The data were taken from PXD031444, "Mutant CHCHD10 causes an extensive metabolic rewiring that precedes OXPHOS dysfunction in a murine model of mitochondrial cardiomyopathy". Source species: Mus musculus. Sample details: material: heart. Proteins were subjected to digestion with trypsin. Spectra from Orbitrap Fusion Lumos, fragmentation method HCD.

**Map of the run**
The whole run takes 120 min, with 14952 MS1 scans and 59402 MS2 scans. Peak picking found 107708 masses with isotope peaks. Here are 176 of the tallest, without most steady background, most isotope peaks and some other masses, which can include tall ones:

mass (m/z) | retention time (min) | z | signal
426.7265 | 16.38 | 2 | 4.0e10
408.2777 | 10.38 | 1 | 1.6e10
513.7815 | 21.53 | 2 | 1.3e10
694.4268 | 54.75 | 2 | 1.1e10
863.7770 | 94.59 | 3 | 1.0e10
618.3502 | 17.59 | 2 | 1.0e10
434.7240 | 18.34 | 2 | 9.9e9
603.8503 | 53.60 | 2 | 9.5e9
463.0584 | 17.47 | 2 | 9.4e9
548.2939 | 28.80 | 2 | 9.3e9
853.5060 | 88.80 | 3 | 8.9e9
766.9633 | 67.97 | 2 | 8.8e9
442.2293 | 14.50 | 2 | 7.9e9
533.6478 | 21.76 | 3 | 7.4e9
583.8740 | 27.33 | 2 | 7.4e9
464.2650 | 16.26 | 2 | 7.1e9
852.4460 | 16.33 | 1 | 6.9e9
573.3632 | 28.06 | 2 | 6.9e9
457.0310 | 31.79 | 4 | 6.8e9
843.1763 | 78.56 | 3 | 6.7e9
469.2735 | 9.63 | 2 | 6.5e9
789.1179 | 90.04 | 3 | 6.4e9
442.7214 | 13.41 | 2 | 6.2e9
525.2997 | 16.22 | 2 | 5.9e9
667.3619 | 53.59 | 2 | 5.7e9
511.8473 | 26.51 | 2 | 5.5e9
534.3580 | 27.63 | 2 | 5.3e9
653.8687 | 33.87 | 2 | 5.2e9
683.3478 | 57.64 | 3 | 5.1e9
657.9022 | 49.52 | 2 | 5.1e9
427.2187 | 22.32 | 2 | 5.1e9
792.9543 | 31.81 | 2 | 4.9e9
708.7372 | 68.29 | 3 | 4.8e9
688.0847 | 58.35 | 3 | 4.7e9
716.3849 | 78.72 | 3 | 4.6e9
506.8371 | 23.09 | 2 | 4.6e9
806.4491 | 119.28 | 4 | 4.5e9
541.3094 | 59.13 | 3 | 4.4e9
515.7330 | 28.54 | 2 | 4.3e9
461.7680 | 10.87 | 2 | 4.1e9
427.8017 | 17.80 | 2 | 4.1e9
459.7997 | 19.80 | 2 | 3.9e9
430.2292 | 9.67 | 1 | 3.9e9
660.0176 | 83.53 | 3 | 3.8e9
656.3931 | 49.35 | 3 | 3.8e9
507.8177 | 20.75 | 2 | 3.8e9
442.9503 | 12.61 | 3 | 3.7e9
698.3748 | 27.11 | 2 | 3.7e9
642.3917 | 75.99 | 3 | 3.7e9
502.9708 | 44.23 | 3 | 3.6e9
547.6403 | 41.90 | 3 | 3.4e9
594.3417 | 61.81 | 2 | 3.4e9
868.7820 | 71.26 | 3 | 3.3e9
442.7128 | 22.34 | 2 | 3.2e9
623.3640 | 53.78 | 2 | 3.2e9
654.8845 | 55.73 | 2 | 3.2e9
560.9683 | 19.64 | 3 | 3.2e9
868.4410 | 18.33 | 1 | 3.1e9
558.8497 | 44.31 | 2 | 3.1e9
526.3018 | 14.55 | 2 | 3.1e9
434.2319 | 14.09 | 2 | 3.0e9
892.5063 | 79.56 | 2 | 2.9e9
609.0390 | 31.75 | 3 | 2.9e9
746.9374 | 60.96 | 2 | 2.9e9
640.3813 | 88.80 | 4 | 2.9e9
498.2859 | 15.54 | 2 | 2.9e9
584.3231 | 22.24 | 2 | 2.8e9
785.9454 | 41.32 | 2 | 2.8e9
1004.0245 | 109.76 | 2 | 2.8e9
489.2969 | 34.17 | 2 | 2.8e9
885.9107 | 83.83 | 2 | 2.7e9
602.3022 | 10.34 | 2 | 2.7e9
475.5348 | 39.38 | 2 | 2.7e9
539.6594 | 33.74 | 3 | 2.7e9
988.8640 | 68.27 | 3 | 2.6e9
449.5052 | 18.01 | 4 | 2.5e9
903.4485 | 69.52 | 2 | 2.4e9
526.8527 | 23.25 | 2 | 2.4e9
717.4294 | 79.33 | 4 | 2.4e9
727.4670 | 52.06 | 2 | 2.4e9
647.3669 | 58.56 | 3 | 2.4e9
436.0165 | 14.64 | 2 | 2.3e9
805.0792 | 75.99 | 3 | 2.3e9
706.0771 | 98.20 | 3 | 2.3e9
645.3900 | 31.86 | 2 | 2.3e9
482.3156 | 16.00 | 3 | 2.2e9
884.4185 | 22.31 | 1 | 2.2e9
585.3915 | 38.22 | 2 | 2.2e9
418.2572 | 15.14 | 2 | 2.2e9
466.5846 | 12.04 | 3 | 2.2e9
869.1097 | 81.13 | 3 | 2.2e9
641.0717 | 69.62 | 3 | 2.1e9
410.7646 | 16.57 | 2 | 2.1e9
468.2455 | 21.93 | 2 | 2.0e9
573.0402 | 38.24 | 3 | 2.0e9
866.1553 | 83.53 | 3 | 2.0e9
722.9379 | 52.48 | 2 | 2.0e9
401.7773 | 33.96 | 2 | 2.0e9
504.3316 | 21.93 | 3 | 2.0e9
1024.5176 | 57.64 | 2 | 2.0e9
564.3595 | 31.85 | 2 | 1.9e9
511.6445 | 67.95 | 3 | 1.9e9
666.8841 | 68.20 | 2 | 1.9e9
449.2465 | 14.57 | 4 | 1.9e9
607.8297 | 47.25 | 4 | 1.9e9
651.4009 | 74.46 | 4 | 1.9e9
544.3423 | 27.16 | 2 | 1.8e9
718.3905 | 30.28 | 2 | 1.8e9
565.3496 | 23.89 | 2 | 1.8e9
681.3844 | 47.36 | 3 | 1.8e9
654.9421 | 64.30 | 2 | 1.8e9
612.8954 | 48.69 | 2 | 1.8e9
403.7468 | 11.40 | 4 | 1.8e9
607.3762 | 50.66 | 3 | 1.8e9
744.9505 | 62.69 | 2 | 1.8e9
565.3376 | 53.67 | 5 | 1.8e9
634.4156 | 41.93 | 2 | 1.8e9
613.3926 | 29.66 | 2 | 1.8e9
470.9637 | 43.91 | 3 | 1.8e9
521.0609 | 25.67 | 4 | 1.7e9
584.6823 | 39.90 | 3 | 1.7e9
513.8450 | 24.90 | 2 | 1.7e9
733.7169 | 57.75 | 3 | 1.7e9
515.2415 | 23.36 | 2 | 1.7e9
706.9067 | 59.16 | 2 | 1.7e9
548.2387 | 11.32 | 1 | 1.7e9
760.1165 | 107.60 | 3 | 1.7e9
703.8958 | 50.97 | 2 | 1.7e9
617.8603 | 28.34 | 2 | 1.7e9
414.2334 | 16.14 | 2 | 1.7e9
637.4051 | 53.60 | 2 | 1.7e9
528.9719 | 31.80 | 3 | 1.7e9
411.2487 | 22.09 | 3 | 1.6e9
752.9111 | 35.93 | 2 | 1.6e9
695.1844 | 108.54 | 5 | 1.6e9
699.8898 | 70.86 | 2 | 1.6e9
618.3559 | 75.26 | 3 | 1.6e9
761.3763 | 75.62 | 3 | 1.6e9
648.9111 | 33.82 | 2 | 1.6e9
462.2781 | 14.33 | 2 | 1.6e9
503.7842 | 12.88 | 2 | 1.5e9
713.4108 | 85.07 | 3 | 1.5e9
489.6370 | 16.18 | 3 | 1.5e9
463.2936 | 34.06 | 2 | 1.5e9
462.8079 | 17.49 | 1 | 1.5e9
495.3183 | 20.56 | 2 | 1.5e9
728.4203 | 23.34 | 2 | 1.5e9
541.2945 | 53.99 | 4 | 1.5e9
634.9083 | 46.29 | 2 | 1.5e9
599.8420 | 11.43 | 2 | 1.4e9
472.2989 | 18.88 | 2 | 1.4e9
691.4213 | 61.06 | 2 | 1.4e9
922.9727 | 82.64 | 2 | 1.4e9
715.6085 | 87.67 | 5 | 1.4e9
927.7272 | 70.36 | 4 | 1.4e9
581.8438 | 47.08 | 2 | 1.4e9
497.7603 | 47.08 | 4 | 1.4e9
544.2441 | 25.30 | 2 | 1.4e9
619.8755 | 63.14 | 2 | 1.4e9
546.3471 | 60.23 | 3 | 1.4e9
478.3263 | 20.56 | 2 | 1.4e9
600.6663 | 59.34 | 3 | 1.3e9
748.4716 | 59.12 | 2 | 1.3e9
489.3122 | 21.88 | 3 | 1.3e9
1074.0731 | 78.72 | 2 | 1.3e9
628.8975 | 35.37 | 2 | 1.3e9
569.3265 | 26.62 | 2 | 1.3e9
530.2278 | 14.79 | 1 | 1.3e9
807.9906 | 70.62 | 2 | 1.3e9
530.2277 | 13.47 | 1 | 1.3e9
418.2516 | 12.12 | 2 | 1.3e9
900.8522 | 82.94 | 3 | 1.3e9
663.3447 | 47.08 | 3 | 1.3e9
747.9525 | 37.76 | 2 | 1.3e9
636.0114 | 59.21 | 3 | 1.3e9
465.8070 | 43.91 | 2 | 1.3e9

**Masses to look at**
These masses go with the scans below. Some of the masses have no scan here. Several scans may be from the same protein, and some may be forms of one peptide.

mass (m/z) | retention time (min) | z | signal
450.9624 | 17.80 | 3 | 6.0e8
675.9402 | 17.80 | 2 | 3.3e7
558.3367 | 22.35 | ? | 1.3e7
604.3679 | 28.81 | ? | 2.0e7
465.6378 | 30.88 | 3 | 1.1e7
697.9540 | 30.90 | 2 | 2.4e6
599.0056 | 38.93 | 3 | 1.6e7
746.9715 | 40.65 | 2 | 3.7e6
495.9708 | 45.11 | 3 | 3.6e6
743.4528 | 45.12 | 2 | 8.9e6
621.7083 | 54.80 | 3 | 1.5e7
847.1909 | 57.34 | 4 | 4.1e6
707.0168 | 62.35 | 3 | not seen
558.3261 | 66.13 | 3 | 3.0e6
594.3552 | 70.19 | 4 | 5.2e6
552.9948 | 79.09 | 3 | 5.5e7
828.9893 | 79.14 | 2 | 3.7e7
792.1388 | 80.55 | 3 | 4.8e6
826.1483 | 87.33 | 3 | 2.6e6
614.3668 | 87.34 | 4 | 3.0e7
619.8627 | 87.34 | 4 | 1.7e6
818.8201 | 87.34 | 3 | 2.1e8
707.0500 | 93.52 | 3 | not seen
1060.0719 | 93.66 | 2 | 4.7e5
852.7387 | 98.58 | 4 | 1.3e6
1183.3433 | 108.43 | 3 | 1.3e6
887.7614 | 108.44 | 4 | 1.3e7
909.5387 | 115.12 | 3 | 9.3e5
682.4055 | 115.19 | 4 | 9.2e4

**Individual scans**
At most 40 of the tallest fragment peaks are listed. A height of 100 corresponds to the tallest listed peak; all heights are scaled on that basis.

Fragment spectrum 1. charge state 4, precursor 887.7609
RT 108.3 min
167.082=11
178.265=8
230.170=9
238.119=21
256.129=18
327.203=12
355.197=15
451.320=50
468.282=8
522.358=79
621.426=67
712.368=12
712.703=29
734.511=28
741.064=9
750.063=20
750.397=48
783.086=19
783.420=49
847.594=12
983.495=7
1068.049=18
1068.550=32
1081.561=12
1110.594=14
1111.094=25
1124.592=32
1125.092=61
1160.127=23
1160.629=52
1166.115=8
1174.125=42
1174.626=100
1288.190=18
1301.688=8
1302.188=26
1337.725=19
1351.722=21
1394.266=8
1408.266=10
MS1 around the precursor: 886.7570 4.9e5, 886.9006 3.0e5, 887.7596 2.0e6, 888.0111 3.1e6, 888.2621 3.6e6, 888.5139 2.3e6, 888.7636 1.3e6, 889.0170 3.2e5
What each peak is: 451.320 = y1 +K[TMTpro]; 522.358 = y2 +A; 621.426 = y3 +V; 734.511 = y4 +I; 847.594 = y5 +L; 1081.561 = b7; 1068.049 = b16(2+); 712.368 = b16(3+); 1124.592 = b17(2+) +L; 750.063 = b17(3+); 1174.125 = b18(2+) +V; 783.086 = b18(3+); 1301.688 = b21(2+) +PSA; 238.119 = int(PSA-H2O); 256.129 = int(PSA); 355.197 = int(VPSA); 468.282 = int(PSAVL); 712.703 = b16(3+) M+1; 750.397 = b17(3+) M+1; 783.420 = b18(3+) M+1; 1068.550 = b16(2+) M+1; 1125.092 = b17(2+) M+1; 1174.626 = b18(2+) M+1
Plausible peptides:
* [TMTpro]-RAFSEADMERPLQELGLVPSAVLIVAK[TMTpro] (prob. 90%)

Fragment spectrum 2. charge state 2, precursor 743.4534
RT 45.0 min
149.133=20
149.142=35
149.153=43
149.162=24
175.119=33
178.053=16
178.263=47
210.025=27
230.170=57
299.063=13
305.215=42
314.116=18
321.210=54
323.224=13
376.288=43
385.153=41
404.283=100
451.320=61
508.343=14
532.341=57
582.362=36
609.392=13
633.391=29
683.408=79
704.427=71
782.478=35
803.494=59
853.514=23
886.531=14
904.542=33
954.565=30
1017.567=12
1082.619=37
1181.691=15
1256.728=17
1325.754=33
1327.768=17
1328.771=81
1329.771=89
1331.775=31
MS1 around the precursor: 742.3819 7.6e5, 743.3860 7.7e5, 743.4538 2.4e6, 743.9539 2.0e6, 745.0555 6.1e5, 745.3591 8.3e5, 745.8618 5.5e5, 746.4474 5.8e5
What each peak is: 451.320 = y1 +K[TMTpro]; 582.362 = y2 +M; 683.408 = y3 +T; 782.478 = y4 +V; 853.514 = y5 +A; 954.565 = y6 +T; 1082.619 = y7 +Q; 404.283 = b1 +[TMTpro]-V; 532.341 = b2 +Q; 633.391 = b3 +T; 704.427 = b4 +A; 803.494 = b5 +V; 904.542 = b6 +T; 886.531 = b6-H2O; 1017.567 = b7-H2O; 376.288 = a1; 305.215 = cleaved tag
Plausible peptides:
* [TMTpro]-VQTAVTMK[TMTpro] (prob. 99%)

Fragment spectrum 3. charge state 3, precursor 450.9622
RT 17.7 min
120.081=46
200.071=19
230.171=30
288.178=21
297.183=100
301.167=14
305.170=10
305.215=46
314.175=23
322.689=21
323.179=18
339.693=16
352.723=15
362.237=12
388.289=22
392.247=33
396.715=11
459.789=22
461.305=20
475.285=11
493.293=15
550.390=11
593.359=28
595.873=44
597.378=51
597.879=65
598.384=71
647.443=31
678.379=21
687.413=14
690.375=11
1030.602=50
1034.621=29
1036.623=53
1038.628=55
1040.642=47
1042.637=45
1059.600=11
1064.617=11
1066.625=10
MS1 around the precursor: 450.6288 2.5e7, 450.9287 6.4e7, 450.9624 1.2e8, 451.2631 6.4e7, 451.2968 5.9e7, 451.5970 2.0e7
What each peak is: 550.390 = y2 +VK[TMTpro]; 647.443 = y3 +P; 362.237 = b1 +[TMTpro]-G; 461.305 = b2 +V; 352.723 = b4(2+) +SR; 687.413 = b4-NH3; 392.247 = b5-H2O(2+); 305.215 = cleaved tag
Plausible peptides:
* [TMTpro]-GVSRPVK[TMTpro] (prob. 90%)

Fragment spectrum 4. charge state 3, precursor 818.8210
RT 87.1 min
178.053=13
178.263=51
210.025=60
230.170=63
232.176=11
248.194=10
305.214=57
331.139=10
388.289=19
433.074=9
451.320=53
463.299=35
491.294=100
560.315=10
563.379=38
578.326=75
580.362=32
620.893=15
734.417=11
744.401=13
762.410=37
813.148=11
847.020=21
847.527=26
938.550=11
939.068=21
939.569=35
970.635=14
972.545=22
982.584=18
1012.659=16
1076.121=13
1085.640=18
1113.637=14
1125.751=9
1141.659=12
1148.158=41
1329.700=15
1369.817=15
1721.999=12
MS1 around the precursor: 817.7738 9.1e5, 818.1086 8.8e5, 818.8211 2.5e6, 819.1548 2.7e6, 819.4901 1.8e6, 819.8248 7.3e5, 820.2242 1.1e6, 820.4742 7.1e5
What each peak is: 451.320 = y1 +K[TMTpro]; 580.362 = y2 +E; 1012.659 = y3 +K[TMTpro]; 1125.751 = y4 +L; 563.379 = y4(2+); 620.893 = y5(2+) +D; 1369.817 = y6 +E; 847.020 = y9(2+) +PLI; 939.068 = y11(2+) +PS; 982.584 = y12(2+) +S; 491.294 = b1 +[TMTpro]-W; 578.326 = b2 +S; 762.410 = b4 +PS; 972.545 = b6 +PL; 1085.640 = b7 +I; 1329.700 = b9 +ED; 560.315 = b2-H2O; 744.401 = b4-H2O; 463.299 = a1; 734.417 = a4; 813.148 = p-NH3(3+); 305.214 = cleaved tag; 847.527 = y9(2+) M+1; 939.569 = y11(2+) M+1
Plausible peptides:
* [TMTpro]-WSPSPLIEDLK[TMTpro]EK[TMTpro] (prob. 99%)

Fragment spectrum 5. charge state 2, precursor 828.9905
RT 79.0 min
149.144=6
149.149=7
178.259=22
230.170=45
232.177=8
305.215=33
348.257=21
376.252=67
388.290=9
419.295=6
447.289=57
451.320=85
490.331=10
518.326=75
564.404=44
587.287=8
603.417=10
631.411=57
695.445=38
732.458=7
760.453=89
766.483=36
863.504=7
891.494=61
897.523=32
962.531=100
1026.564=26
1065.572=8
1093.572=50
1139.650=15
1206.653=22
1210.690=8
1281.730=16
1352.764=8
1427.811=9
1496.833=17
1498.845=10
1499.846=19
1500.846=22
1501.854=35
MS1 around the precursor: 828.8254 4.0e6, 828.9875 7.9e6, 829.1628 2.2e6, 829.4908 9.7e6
What each peak is: 451.320 = y1 +K[TMTpro]; 564.404 = y2 +I; 695.445 = y3 +M; 766.483 = y4 +A; 897.523 = y5 +M; 1026.564 = y6 +E; 1139.650 = y7 +L; 1210.690 = y8 +A; 1281.730 = y9 +A; 376.252 = b1 +[TMTpro]-A; 447.289 = b2 +A; 518.326 = b3 +A; 631.411 = b4 +L; 760.453 = b5 +E; 891.494 = b6 +M; 962.531 = b7 +A; 1093.572 = b8 +M; 1206.653 = b9 +I; 348.257 = a1; 419.295 = a2; 490.331 = a3; 603.417 = a4; 732.458 = a5; 863.504 = a6; 1065.572 = a8; 305.215 = cleaved tag
Plausible peptides:
* [TMTpro]-AAALEMAMIK[TMTpro] (prob. 99%)

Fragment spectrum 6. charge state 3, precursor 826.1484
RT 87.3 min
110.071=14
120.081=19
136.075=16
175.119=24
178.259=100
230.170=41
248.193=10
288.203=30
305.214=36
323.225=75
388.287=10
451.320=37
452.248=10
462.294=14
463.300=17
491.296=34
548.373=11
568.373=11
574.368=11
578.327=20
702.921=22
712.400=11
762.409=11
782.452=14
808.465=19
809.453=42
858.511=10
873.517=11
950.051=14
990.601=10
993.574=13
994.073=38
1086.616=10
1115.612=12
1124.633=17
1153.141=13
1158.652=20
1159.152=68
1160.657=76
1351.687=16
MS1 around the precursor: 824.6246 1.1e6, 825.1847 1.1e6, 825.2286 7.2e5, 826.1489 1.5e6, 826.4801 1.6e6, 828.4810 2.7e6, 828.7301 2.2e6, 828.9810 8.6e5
What each peak is: 451.320 = y1 +K[TMTpro]; 950.051 = y11(2+); 993.574 = y12(2+) +S; 491.296 = b1 +[TMTpro]-W; 578.327 = b2 +S; 762.409 = b4 +PS; 1351.687 = b9; 463.300 = a1; 305.214 = cleaved tag
Plausible peptides:
* [TMTpro]-WSPSPLIEDLK[TMTpro]EK[TMTpro] + a sodium ion in place of a proton (+21.982 Da) (site open) (prob. 40%)

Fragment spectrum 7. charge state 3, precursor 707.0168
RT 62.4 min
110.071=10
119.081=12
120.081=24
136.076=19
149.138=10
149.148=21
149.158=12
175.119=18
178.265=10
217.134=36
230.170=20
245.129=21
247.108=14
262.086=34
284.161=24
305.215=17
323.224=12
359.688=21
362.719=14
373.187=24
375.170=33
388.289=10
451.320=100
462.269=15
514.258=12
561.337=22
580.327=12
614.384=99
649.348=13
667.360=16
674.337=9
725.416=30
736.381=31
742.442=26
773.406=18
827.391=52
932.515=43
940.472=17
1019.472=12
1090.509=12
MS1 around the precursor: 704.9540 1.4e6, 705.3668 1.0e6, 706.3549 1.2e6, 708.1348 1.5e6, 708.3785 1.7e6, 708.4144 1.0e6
What each peak is: 451.320 = y1 +K[TMTpro]; 614.384 = y2 +Y; 742.442 = y3 +Q; 262.086 = b2 +TC[Carbamidomethyl]; 375.170 = b3 +L; 725.416 = y3-NH3; 373.187 = int(PFQ); 120.081 = imm. F; 136.076 = imm. Y; 305.215 = cleaved tag
Plausible peptides:
* TC[Carbamidomethyl]LLNETGDEPFQYK[TMTpro] (prob. 85%)

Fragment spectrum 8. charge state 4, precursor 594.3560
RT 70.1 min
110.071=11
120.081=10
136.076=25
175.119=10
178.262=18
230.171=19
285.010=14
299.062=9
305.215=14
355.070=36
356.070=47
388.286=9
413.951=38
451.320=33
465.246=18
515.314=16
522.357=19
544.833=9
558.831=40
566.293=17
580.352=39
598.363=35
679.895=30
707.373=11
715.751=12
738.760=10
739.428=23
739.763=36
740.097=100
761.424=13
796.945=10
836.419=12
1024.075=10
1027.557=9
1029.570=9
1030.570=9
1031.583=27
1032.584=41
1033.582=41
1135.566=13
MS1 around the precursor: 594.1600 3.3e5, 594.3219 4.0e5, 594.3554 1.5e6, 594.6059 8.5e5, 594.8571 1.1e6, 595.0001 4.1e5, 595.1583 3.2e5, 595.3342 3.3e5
What each peak is: 175.119 = y1 +R; 413.951 = y5(3+); 465.246 = b1 +[TMTpro]-C[Carbamidomethyl]; 707.373 = b3 +IE; 836.419 = b4 +E; 1135.566 = b7 +AID; 305.215 = cleaved tag
Plausible peptides:
* [TMTpro]-C[Carbamidomethyl]IEEAIDK[TMTpro]LSK[TMTpro]R (prob. 90%)

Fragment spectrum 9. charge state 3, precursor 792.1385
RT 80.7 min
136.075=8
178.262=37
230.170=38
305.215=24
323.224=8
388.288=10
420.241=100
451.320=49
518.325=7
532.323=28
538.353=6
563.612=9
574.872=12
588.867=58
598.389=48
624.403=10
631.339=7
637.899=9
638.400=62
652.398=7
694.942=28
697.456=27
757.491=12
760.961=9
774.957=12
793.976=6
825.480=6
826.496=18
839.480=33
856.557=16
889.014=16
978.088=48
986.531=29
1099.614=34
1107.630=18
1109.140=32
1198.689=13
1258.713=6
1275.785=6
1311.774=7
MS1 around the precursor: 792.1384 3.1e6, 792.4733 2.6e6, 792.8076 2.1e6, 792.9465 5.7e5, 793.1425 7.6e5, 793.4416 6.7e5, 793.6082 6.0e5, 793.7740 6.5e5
What each peak is: 451.320 = y1 +K[TMTpro]; 598.389 = y2 +F; 697.456 = y3 +V; 826.496 = y4 +E; 986.531 = y5 +C[Carbamidomethyl]; 1099.614 = y6 +L; 1198.689 = y7 +V; 1311.774 = y8 +L; 978.088 = y11(2+) +PNK[TMTpro]; 652.398 = y11(3+); 420.241 = b1 +[TMTpro]-D; 631.339 = b3 +PN; 532.323 = b4(2+) +K[TMTpro]; 588.867 = b5(2+) +L; 1275.785 = b6 +V; 638.400 = b6(2+); 694.942 = b7(2+) +L; 774.957 = b8(2+) +C[Carbamidomethyl]; 839.480 = b9(2+) +E; 889.014 = b10(2+) +V; 757.491 = int(PNK[TMTpro]L); 856.557 = int(PNK[TMTpro]LV); 305.215 = cleaved tag
Plausible peptides:
* [TMTpro]-DPNK[TMTpro]LVLC[Carbamidomethyl]EVFK[TMTpro] (prob. 99%)

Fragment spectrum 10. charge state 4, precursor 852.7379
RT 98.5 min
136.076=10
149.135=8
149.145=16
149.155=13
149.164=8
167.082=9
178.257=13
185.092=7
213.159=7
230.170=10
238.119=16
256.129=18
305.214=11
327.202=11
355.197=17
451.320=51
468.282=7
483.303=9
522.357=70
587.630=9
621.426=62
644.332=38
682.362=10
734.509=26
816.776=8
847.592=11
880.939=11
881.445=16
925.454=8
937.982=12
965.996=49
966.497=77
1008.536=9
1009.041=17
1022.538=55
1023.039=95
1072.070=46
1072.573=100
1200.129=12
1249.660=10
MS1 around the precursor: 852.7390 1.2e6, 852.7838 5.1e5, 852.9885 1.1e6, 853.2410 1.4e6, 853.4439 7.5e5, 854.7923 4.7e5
Relative to scan 1, this peptide measures about 140.09 Da lighter. Shared peaks include that scan's y1, y2, y3, y4 and y5.
What each peak is: 451.320 = y1 +K[TMTpro]; 522.357 = y2 +A; 621.426 = y3 +V; 734.509 = y4 +I; 847.592 = y5 +L; 925.454 = b6; 238.119 = int(PSA-H2O); 256.129 = int(PSA); 355.197 = int(VPSA); 468.282 = int(PSAVL); 305.214 = cleaved tag
Plausible peptides:
* [TMTpro]-AFSEADM[Oxidation]ERPLQELGLVPSAVLIVAK[TMTpro] (prob. 60%)

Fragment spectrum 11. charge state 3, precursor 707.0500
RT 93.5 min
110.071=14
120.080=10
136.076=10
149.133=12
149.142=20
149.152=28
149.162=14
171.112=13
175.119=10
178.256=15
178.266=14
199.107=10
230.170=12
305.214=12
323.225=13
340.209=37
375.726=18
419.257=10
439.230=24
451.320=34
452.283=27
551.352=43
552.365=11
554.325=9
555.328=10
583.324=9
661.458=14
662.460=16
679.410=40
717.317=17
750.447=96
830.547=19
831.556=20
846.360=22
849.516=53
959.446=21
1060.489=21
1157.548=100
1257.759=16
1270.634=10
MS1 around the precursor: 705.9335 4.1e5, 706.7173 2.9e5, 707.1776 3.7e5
What each peak is: 175.119 = y1 +R; 439.230 = y3 +YT; 717.317 = y5 +YD; 846.360 = y6 +E; 959.446 = y7 +I; 1060.489 = y8 +T; 1157.548 = y9 +P; 1270.634 = y10 +I; 452.283 = b1 +[TMTpro]-F; 551.352 = b2 +V; 679.410 = b3 +Q; 750.447 = b4 +A; 849.516 = b5 +V; 171.112 = int(AV); 199.107 = int(PT); 120.080 = imm. F; 136.076 = imm. Y; 305.214 = cleaved tag
Plausible peptides:
* [TMTpro]-FVQAVIPTIEYDYTR (prob. 99%)

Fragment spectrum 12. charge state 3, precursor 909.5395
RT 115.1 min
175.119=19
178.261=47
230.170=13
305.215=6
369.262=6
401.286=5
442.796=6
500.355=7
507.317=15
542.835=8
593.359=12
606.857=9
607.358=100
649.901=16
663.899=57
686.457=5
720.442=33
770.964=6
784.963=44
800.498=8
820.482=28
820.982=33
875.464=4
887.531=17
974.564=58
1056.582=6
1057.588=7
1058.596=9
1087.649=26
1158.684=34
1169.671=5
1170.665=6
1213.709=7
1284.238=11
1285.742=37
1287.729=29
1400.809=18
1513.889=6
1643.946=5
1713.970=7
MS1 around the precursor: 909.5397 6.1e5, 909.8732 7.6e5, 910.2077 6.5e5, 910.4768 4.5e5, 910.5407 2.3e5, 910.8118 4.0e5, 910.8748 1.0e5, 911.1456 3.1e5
What each peak is: 175.119 = y1 +R; 401.286 = y3 +II; 500.355 = y4 +V; 686.457 = y6 +SV; 800.498 = y7 +N; 887.531 = y8 +S; 974.564 = y9 +S; 1087.649 = y10 +I; 1158.684 = y11 +A; 1287.729 = y12 +E; 1400.809 = y13 +L; 1513.889 = y14 +I; 1713.970 = y16 +AE; 369.262 = b1(2+) +[TMTpro]-K[TMTpro]; 442.796 = b2(2+) +F; 507.317 = b3(2+) +E; 542.835 = b4(2+) +A; 1213.709 = b5 +E; 607.358 = b5(2+); 663.899 = b6(2+) +I; 720.442 = b7(2+) +L; 784.963 = b8(2+) +E; 820.482 = b9(2+) +A; 305.215 = cleaved tag; 820.982 = b9(2+) M+1
Plausible peptides:
* [TMTpro]-K[TMTpro]FEAEILEAISSNSVVIIR (prob. 99%)

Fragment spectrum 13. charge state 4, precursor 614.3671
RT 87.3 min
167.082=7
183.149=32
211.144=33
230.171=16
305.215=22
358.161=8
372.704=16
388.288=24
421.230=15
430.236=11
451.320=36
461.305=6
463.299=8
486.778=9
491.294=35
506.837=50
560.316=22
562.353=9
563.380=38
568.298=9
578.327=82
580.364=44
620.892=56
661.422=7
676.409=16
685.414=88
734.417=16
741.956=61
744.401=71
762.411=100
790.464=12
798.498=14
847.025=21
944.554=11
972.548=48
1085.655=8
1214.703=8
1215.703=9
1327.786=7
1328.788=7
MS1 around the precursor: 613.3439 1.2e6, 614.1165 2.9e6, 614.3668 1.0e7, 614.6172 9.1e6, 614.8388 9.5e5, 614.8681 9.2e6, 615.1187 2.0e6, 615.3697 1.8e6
Same neutral mass as scan 4, at another charge and at about the same time. Recurring here: scan 4's b2, b4, b6, y1, y2, y4(2+), y5(2+) and y9(2+).
What each peak is: 451.320 = y1 +K[TMTpro]; 580.364 = y2 +E; 506.837 = y3(2+) +K[TMTpro]; 563.380 = y4(2+) +L; 620.892 = y5(2+) +D; 685.414 = y6(2+) +E; 741.956 = y7(2+) +I; 798.498 = y8(2+) +L; 847.025 = y9(2+) +P; 491.294 = b1 +[TMTpro]-W; 578.327 = b2 +S; 762.411 = b4 +PS; 972.548 = b6 +PL; 562.353 = y2-H2O; 676.409 = y6-H2O(2+); 560.316 = b2-H2O; 744.401 = b4-H2O; 463.299 = a1; 734.417 = a4; 944.554 = a6; 183.149 = int(PL-CO); 211.144 = int(PL); 358.161 = int(IED); 568.298 = int(PLIED); 661.422 = int(DLK[TMTpro]); 790.464 = int(EDLK[TMTpro]); 305.215 = cleaved tag
Plausible peptides:
* [TMTpro]-WSPSPLIEDLK[TMTpro]EK[TMTpro] (prob. 99%)

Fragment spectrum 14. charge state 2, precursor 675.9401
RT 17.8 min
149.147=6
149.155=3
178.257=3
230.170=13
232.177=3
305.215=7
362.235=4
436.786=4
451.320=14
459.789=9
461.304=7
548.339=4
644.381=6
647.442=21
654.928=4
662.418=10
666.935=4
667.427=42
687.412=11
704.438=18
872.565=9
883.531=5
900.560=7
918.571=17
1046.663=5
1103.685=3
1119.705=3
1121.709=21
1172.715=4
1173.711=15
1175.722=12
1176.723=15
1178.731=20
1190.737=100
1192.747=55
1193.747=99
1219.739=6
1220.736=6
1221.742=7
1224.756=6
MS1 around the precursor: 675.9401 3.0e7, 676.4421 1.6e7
The same neutral mass as scan 3, in a different charge state and at about the same time. The peaks in common include that scan's b1, b2 and y3.
What each peak is: 451.320 = y1 +K[TMTpro]; 647.442 = y3 +PV; 362.235 = b1 +[TMTpro]-G; 461.304 = b2 +V; 548.339 = b3 +S; 704.438 = b4 +R; 900.560 = b6 +PV; 872.565 = y5-H2O; 436.786 = y5-H2O(2+); 687.412 = b4-NH3; 883.531 = b6-NH3; 666.935 = p-H2O(2+); 667.427 = p-NH3(2+); 305.215 = cleaved tag
Plausible peptides:
* [TMTpro]-GVSRPVK[TMTpro] (prob. 98%)

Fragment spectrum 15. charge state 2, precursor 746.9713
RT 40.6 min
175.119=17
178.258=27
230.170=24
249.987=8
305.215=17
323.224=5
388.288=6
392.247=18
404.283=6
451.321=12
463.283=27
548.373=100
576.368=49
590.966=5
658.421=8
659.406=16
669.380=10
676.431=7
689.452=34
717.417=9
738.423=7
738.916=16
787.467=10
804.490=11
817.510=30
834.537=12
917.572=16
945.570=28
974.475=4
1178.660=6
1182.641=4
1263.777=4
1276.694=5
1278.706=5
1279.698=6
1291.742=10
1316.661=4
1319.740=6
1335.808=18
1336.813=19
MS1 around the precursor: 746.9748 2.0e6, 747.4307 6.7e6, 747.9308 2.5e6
What each peak is: 451.321 = y1 +K[TMTpro]; 548.373 = y2 +P; 676.431 = y3 +Q; 804.490 = y4 +Q; 917.572 = y5 +I; 392.247 = b1 +[TMTpro]-S; 463.283 = b2 +A; 576.368 = b3 +L; 689.452 = b4 +I; 817.510 = b5 +Q; 945.570 = b6 +Q; 658.421 = y3-H2O; 659.406 = y3-NH3; 787.467 = y4-NH3; 305.215 = cleaved tag
Plausible peptides:
* [TMTpro]-SALIQQPK[TMTpro] (prob. 99%)

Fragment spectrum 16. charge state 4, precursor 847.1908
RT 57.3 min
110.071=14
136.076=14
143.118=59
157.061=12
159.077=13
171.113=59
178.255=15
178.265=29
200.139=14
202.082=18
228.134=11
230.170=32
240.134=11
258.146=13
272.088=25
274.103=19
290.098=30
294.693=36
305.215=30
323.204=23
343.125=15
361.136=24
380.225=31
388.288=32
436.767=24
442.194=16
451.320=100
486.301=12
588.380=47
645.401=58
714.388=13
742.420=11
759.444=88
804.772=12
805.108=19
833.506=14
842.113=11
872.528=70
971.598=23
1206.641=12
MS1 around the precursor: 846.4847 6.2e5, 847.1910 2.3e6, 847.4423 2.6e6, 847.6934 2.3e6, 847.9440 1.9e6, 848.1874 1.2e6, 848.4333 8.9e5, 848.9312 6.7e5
What each peak is: 451.320 = y1 +K[TMTpro]; 588.380 = y2 +H; 294.693 = y2(2+); 645.401 = y3 +G; 323.204 = y3(2+); 759.444 = y4 +N; 380.225 = y4(2+); 872.528 = y5 +I; 436.767 = y5(2+); 971.598 = y6 +V; 486.301 = y6(2+); 714.388 = y13(3+); 804.772 = y16(3+) +ASI; 171.113 = b2 +VA; 258.146 = b3 +S; 742.420 = y4-NH3; 240.134 = b3-H2O; 442.194 = b5-H2O; 143.118 = a2; 159.077 = int(AS); 200.139 = int(NI-CO); 202.082 = int(SN); 228.134 = int(NI); 272.088 = int(SSD-H2O); 274.103 = int(SDA); 290.098 = int(SSD); 361.136 = int(ASSD); 110.071 = imm. H; 136.076 = imm. Y; 305.215 = cleaved tag; 805.108 = y16(3+) M+1
Plausible peptides:
* VASSDASNIEASIK[TMTpro]EEDNSYVINGHK[TMTpro] (prob. 90%)

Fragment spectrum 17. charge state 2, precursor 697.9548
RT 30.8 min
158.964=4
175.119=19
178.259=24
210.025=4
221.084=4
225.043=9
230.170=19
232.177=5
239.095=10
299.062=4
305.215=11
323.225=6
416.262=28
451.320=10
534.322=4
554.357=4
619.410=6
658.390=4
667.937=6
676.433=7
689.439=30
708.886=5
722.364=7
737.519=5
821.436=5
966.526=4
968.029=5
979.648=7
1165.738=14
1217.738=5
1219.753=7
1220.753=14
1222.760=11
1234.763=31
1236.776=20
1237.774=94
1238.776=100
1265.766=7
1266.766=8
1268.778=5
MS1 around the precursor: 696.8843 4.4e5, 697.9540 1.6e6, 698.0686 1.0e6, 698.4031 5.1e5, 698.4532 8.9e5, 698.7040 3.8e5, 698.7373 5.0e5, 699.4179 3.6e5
What each peak is: 175.119 = y1 +R; 416.262 = y4 +AGI; 658.390 = y6 +LE; 737.519 = b1 +[TMTpro]-K[TMTpro]; 979.648 = b3 +LE; 554.357 = b5(2+) +AG; 689.439 = p-NH3(2+); 305.215 = cleaved tag
Plausible peptides:
* [TMTpro]-K[TMTpro]LEAGIR (prob. 95%)

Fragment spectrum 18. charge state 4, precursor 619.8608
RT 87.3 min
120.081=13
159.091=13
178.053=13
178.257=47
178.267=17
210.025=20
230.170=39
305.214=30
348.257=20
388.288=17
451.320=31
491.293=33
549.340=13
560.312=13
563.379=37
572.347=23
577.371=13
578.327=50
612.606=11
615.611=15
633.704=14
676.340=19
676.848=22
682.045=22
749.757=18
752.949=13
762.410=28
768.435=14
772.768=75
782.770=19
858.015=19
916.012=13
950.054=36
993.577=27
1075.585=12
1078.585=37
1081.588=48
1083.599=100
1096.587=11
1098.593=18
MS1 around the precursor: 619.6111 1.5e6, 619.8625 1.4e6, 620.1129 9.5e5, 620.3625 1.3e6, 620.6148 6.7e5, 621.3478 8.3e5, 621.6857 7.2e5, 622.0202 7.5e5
Relative to scan 4, the neutral mass is about 21.97 Da heavier. Recurring here: scan 4's b1, b2, b4, y1 and y4(2+). Moved by the same mass, divided by the ion's charge: scan 4's y9(2+) to 858.015, y11(2+) to 950.054, y12(2+) to 993.577.
What each peak is: 451.320 = y1 +K[TMTpro]; 563.379 = y4(2+) +LK[TMTpro]E; 752.949 = y7(2+) +IE[Cation:Na]D; 858.015 = y9(2+) +PL; 572.347 = y9(3+); 950.054 = y11(2+) +PS; 633.704 = y11(3+); 993.577 = y12(2+) +S; 491.293 = b1 +[TMTpro]-W; 578.327 = b2 +S; 762.410 = b4 +PS; 560.312 = b2-H2O; 615.611 = p-NH3(4+); 159.091 = imm. W; 305.214 = cleaved tag
Plausible peptides:
* [TMTpro]-WSPSPLIEDLK[TMTpro]EK[TMTpro] plus a sodium ion in place of a proton (+21.982 Da), site not determined (prob. 90%)

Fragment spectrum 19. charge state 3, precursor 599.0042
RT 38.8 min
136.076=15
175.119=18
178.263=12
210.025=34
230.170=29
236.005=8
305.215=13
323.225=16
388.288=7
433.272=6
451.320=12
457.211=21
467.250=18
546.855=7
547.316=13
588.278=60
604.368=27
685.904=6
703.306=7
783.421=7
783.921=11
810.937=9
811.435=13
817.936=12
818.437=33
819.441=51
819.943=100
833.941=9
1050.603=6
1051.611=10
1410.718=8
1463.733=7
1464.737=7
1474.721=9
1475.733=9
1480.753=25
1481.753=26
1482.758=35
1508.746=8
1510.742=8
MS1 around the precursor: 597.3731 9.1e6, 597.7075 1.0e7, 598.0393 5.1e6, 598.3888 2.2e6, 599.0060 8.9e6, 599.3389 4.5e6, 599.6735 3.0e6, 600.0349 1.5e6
What each peak is: 175.119 = y1 +R; 588.278 = y4 +YYS; 703.306 = y5 +D; 433.272 = b2 +[TMTpro]-GA; 547.316 = b3 +N; 546.855 = b5(2+) +LK[TMTpro]; 604.368 = b6(2+) +D; 685.904 = b7(2+) +Y; 136.076 = imm. Y; 305.215 = cleaved tag
Plausible peptides:
* [TMTpro]-GANLK[TMTpro]DYYSR (prob. 99%)

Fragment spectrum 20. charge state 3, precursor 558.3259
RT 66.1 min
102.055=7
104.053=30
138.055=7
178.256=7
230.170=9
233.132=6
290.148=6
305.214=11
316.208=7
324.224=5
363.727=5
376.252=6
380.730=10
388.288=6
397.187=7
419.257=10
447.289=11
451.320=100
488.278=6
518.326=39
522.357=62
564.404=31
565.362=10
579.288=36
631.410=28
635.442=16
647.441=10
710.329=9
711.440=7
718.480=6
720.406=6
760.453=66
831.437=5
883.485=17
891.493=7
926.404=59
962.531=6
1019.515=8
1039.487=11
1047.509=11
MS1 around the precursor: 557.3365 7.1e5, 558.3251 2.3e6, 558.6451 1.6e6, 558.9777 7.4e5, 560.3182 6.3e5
Against scan 5, the neutral mass is about 15.99 Da heavier. Recurring here: that scan's b2, b3, b4, b5, b6, b7, y1 and y2. Moved by the same mass: that scan's y3 to 711.440.
What each peak is: 451.320 = y1 +K[TMTpro]; 564.404 = y2 +I; 711.440 = y3 +M[Oxidation]; 376.252 = b1 +[TMTpro]-A; 447.289 = b2 +A; 518.326 = b3 +A; 631.410 = b4 +L; 760.453 = b5 +E; 891.493 = b6 +M; 962.531 = b7 +A; 647.441 = y3-CH4SO; 718.480 = y4-CH4SO; 102.055 = imm. E; 104.053 = imm. M; 305.214 = cleaved tag
Plausible peptides:
* [TMTpro]-AAALEMAM[Oxidation]IK[TMTpro] (prob. 99%)

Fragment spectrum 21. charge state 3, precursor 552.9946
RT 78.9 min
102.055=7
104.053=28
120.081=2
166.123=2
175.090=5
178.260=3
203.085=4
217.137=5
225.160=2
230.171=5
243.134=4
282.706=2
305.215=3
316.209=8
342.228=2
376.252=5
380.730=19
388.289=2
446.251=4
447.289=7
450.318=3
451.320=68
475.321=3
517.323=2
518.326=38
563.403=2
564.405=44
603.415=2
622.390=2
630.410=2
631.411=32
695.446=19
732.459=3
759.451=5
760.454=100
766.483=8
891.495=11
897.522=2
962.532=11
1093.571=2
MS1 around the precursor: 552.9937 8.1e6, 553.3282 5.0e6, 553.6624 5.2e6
The same neutral mass as scan 5, at another charge and at about the same time. Shared peaks include scan 5's b6, b7, b8, y1, y2, y3, y4 and y5.
What each peak is: 451.320 = y1 +K[TMTpro]; 564.405 = y2 +I; 282.706 = y2(2+); 695.446 = y3 +M; 766.483 = y4 +A; 897.522 = y5 +M; 376.252 = b1 +[TMTpro]-A; 447.289 = b2 +A; 518.326 = b3 +A; 631.411 = b4 +L; 760.454 = b5 +E; 891.495 = b6 +M; 962.532 = b7 +A; 1093.571 = b8 +M; 603.415 = a4; 732.459 = a5; 175.090 = int(MA-CO); 203.085 = int(MA); 243.134 = int(LE); 102.055 = imm. E; 104.053 = imm. M; 305.215 = cleaved tag
Plausible peptides:
* [TMTpro]-AAALEMAMIK[TMTpro] (prob. 99%)

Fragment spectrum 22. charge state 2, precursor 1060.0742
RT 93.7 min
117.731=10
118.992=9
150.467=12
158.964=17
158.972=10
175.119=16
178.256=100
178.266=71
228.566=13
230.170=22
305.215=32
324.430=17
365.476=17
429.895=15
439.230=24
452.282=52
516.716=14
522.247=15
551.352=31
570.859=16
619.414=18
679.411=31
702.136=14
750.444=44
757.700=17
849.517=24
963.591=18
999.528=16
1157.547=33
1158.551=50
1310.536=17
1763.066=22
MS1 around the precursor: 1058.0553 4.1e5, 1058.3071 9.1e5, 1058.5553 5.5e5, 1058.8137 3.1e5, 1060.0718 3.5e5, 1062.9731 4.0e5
Same neutral mass as scan 11, at another charge and at about the same time. Recurring here: scan 11's b1, b2, b3, b4, b5, y1, y3 and y9.
What each peak is: 175.119 = y1 +R; 439.230 = y3 +YT; 1157.547 = y9; 452.282 = b1 +[TMTpro]-F; 551.352 = b2 +V; 679.411 = b3 +Q; 750.444 = b4 +A; 849.517 = b5 +V; 305.215 = cleaved tag
Plausible peptides:
* [TMTpro]-FVQAVIPTIEYDYTR (prob. 99%)

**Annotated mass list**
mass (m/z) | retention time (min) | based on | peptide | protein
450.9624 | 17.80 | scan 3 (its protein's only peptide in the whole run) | [TMTpro]-GVSRPVK[TMTpro] | Eno1 (rests on one peptide)
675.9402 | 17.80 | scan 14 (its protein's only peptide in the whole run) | [TMTpro]-GVSRPVK[TMTpro] | Eno1 (rests on one peptide)
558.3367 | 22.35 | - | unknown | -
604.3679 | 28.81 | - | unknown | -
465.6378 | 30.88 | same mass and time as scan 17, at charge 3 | [TMTpro]-K[TMTpro]LEAGIR | Dhx9
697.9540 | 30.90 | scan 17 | [TMTpro]-K[TMTpro]LEAGIR | Dhx9
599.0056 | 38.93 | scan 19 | [TMTpro]-GANLK[TMTpro]DYYSR | Dhx9
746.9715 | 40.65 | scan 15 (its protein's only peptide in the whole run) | [TMTpro]-SALIQQPK[TMTpro] | Pam (rests on one peptide)
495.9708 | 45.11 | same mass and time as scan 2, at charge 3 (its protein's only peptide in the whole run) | [TMTpro]-VQTAVTMK[TMTpro] | Chmp1a (rests on one peptide)
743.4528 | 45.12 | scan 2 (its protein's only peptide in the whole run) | [TMTpro]-VQTAVTMK[TMTpro] | Chmp1a (rests on one peptide)
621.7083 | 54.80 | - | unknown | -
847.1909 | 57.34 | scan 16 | VASSDASNIEASIK[TMTpro]EEDNSYVINGHK[TMTpro] | Acad12
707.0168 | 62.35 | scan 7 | TC[Carbamidomethyl]LLNETGDEPFQYK[TMTpro] | Glul
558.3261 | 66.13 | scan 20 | [TMTpro]-AAALEMAM[Oxidation]IK[TMTpro] | Acad12
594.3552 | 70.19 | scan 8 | [TMTpro]-C[Carbamidomethyl]IEEAIDK[TMTpro]LSK[TMTpro]R | Glul
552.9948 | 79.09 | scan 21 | [TMTpro]-AAALEMAMIK[TMTpro] | Acad12
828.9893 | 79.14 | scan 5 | [TMTpro]-AAALEMAMIK[TMTpro] | Acad12
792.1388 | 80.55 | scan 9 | [TMTpro]-DPNK[TMTpro]LVLC[Carbamidomethyl]EVFK[TMTpro] | Glul
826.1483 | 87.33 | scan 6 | [TMTpro]-WSPSPLIEDLK[TMTpro]EK[TMTpro] plus a sodium ion in place of a proton (+21.982 Da), site not determined (only a guess) | Acad12, if the peptide is right
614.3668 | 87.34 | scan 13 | [TMTpro]-WSPSPLIEDLK[TMTpro]EK[TMTpro] | Acad12
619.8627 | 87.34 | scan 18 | [TMTpro]-WSPSPLIEDLK[TMTpro]EK[TMTpro] with a sodium ion in place of a proton (+21.982 Da) (unlocalised) | Acad12
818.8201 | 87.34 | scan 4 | [TMTpro]-WSPSPLIEDLK[TMTpro]EK[TMTpro] | Acad12
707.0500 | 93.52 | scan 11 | [TMTpro]-FVQAVIPTIEYDYTR | Atg3
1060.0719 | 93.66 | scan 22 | [TMTpro]-FVQAVIPTIEYDYTR | Atg3
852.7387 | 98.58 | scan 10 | [TMTpro]-AFSEADM[Oxidation]ERPLQELGLVPSAVLIVAK[TMTpro] (uncertain) | Ubxn1, if the peptide is right
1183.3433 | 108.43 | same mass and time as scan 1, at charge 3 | [TMTpro]-RAFSEADMERPLQELGLVPSAVLIVAK[TMTpro] | Ubxn1
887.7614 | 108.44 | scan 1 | [TMTpro]-RAFSEADMERPLQELGLVPSAVLIVAK[TMTpro] | Ubxn1
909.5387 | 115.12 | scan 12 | [TMTpro]-K[TMTpro]FEAEILEAISSNSVVIIR | Dhx9
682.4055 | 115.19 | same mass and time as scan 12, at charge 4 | [TMTpro]-K[TMTpro]FEAEILEAISSNSVVIIR | Dhx9

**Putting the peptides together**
- Scans 4, 5, 13, 16, 18, 20 and 21: 3 peptides of Acyl-Coenzyme A dehydrogenase family, member 12 (Acad12, D3Z7X0). These scans cover residues 186-198, 290-315 and 479-488 of its 555 residues. Scan 6 may belong here too.
- Scans 7, 8 and 9: 3 peptides of Glutamine synthetase (Glul, P15105). These scans cover residues 92-103, 269-280 and 358-372 of its 373 residues.
- Scans 12, 17 and 19: 3 peptides of ATP-dependent RNA helicase A (Dhx9, O70133). These scans cover residues 144-153, 394-412 and 499-505 of its 1380 residues.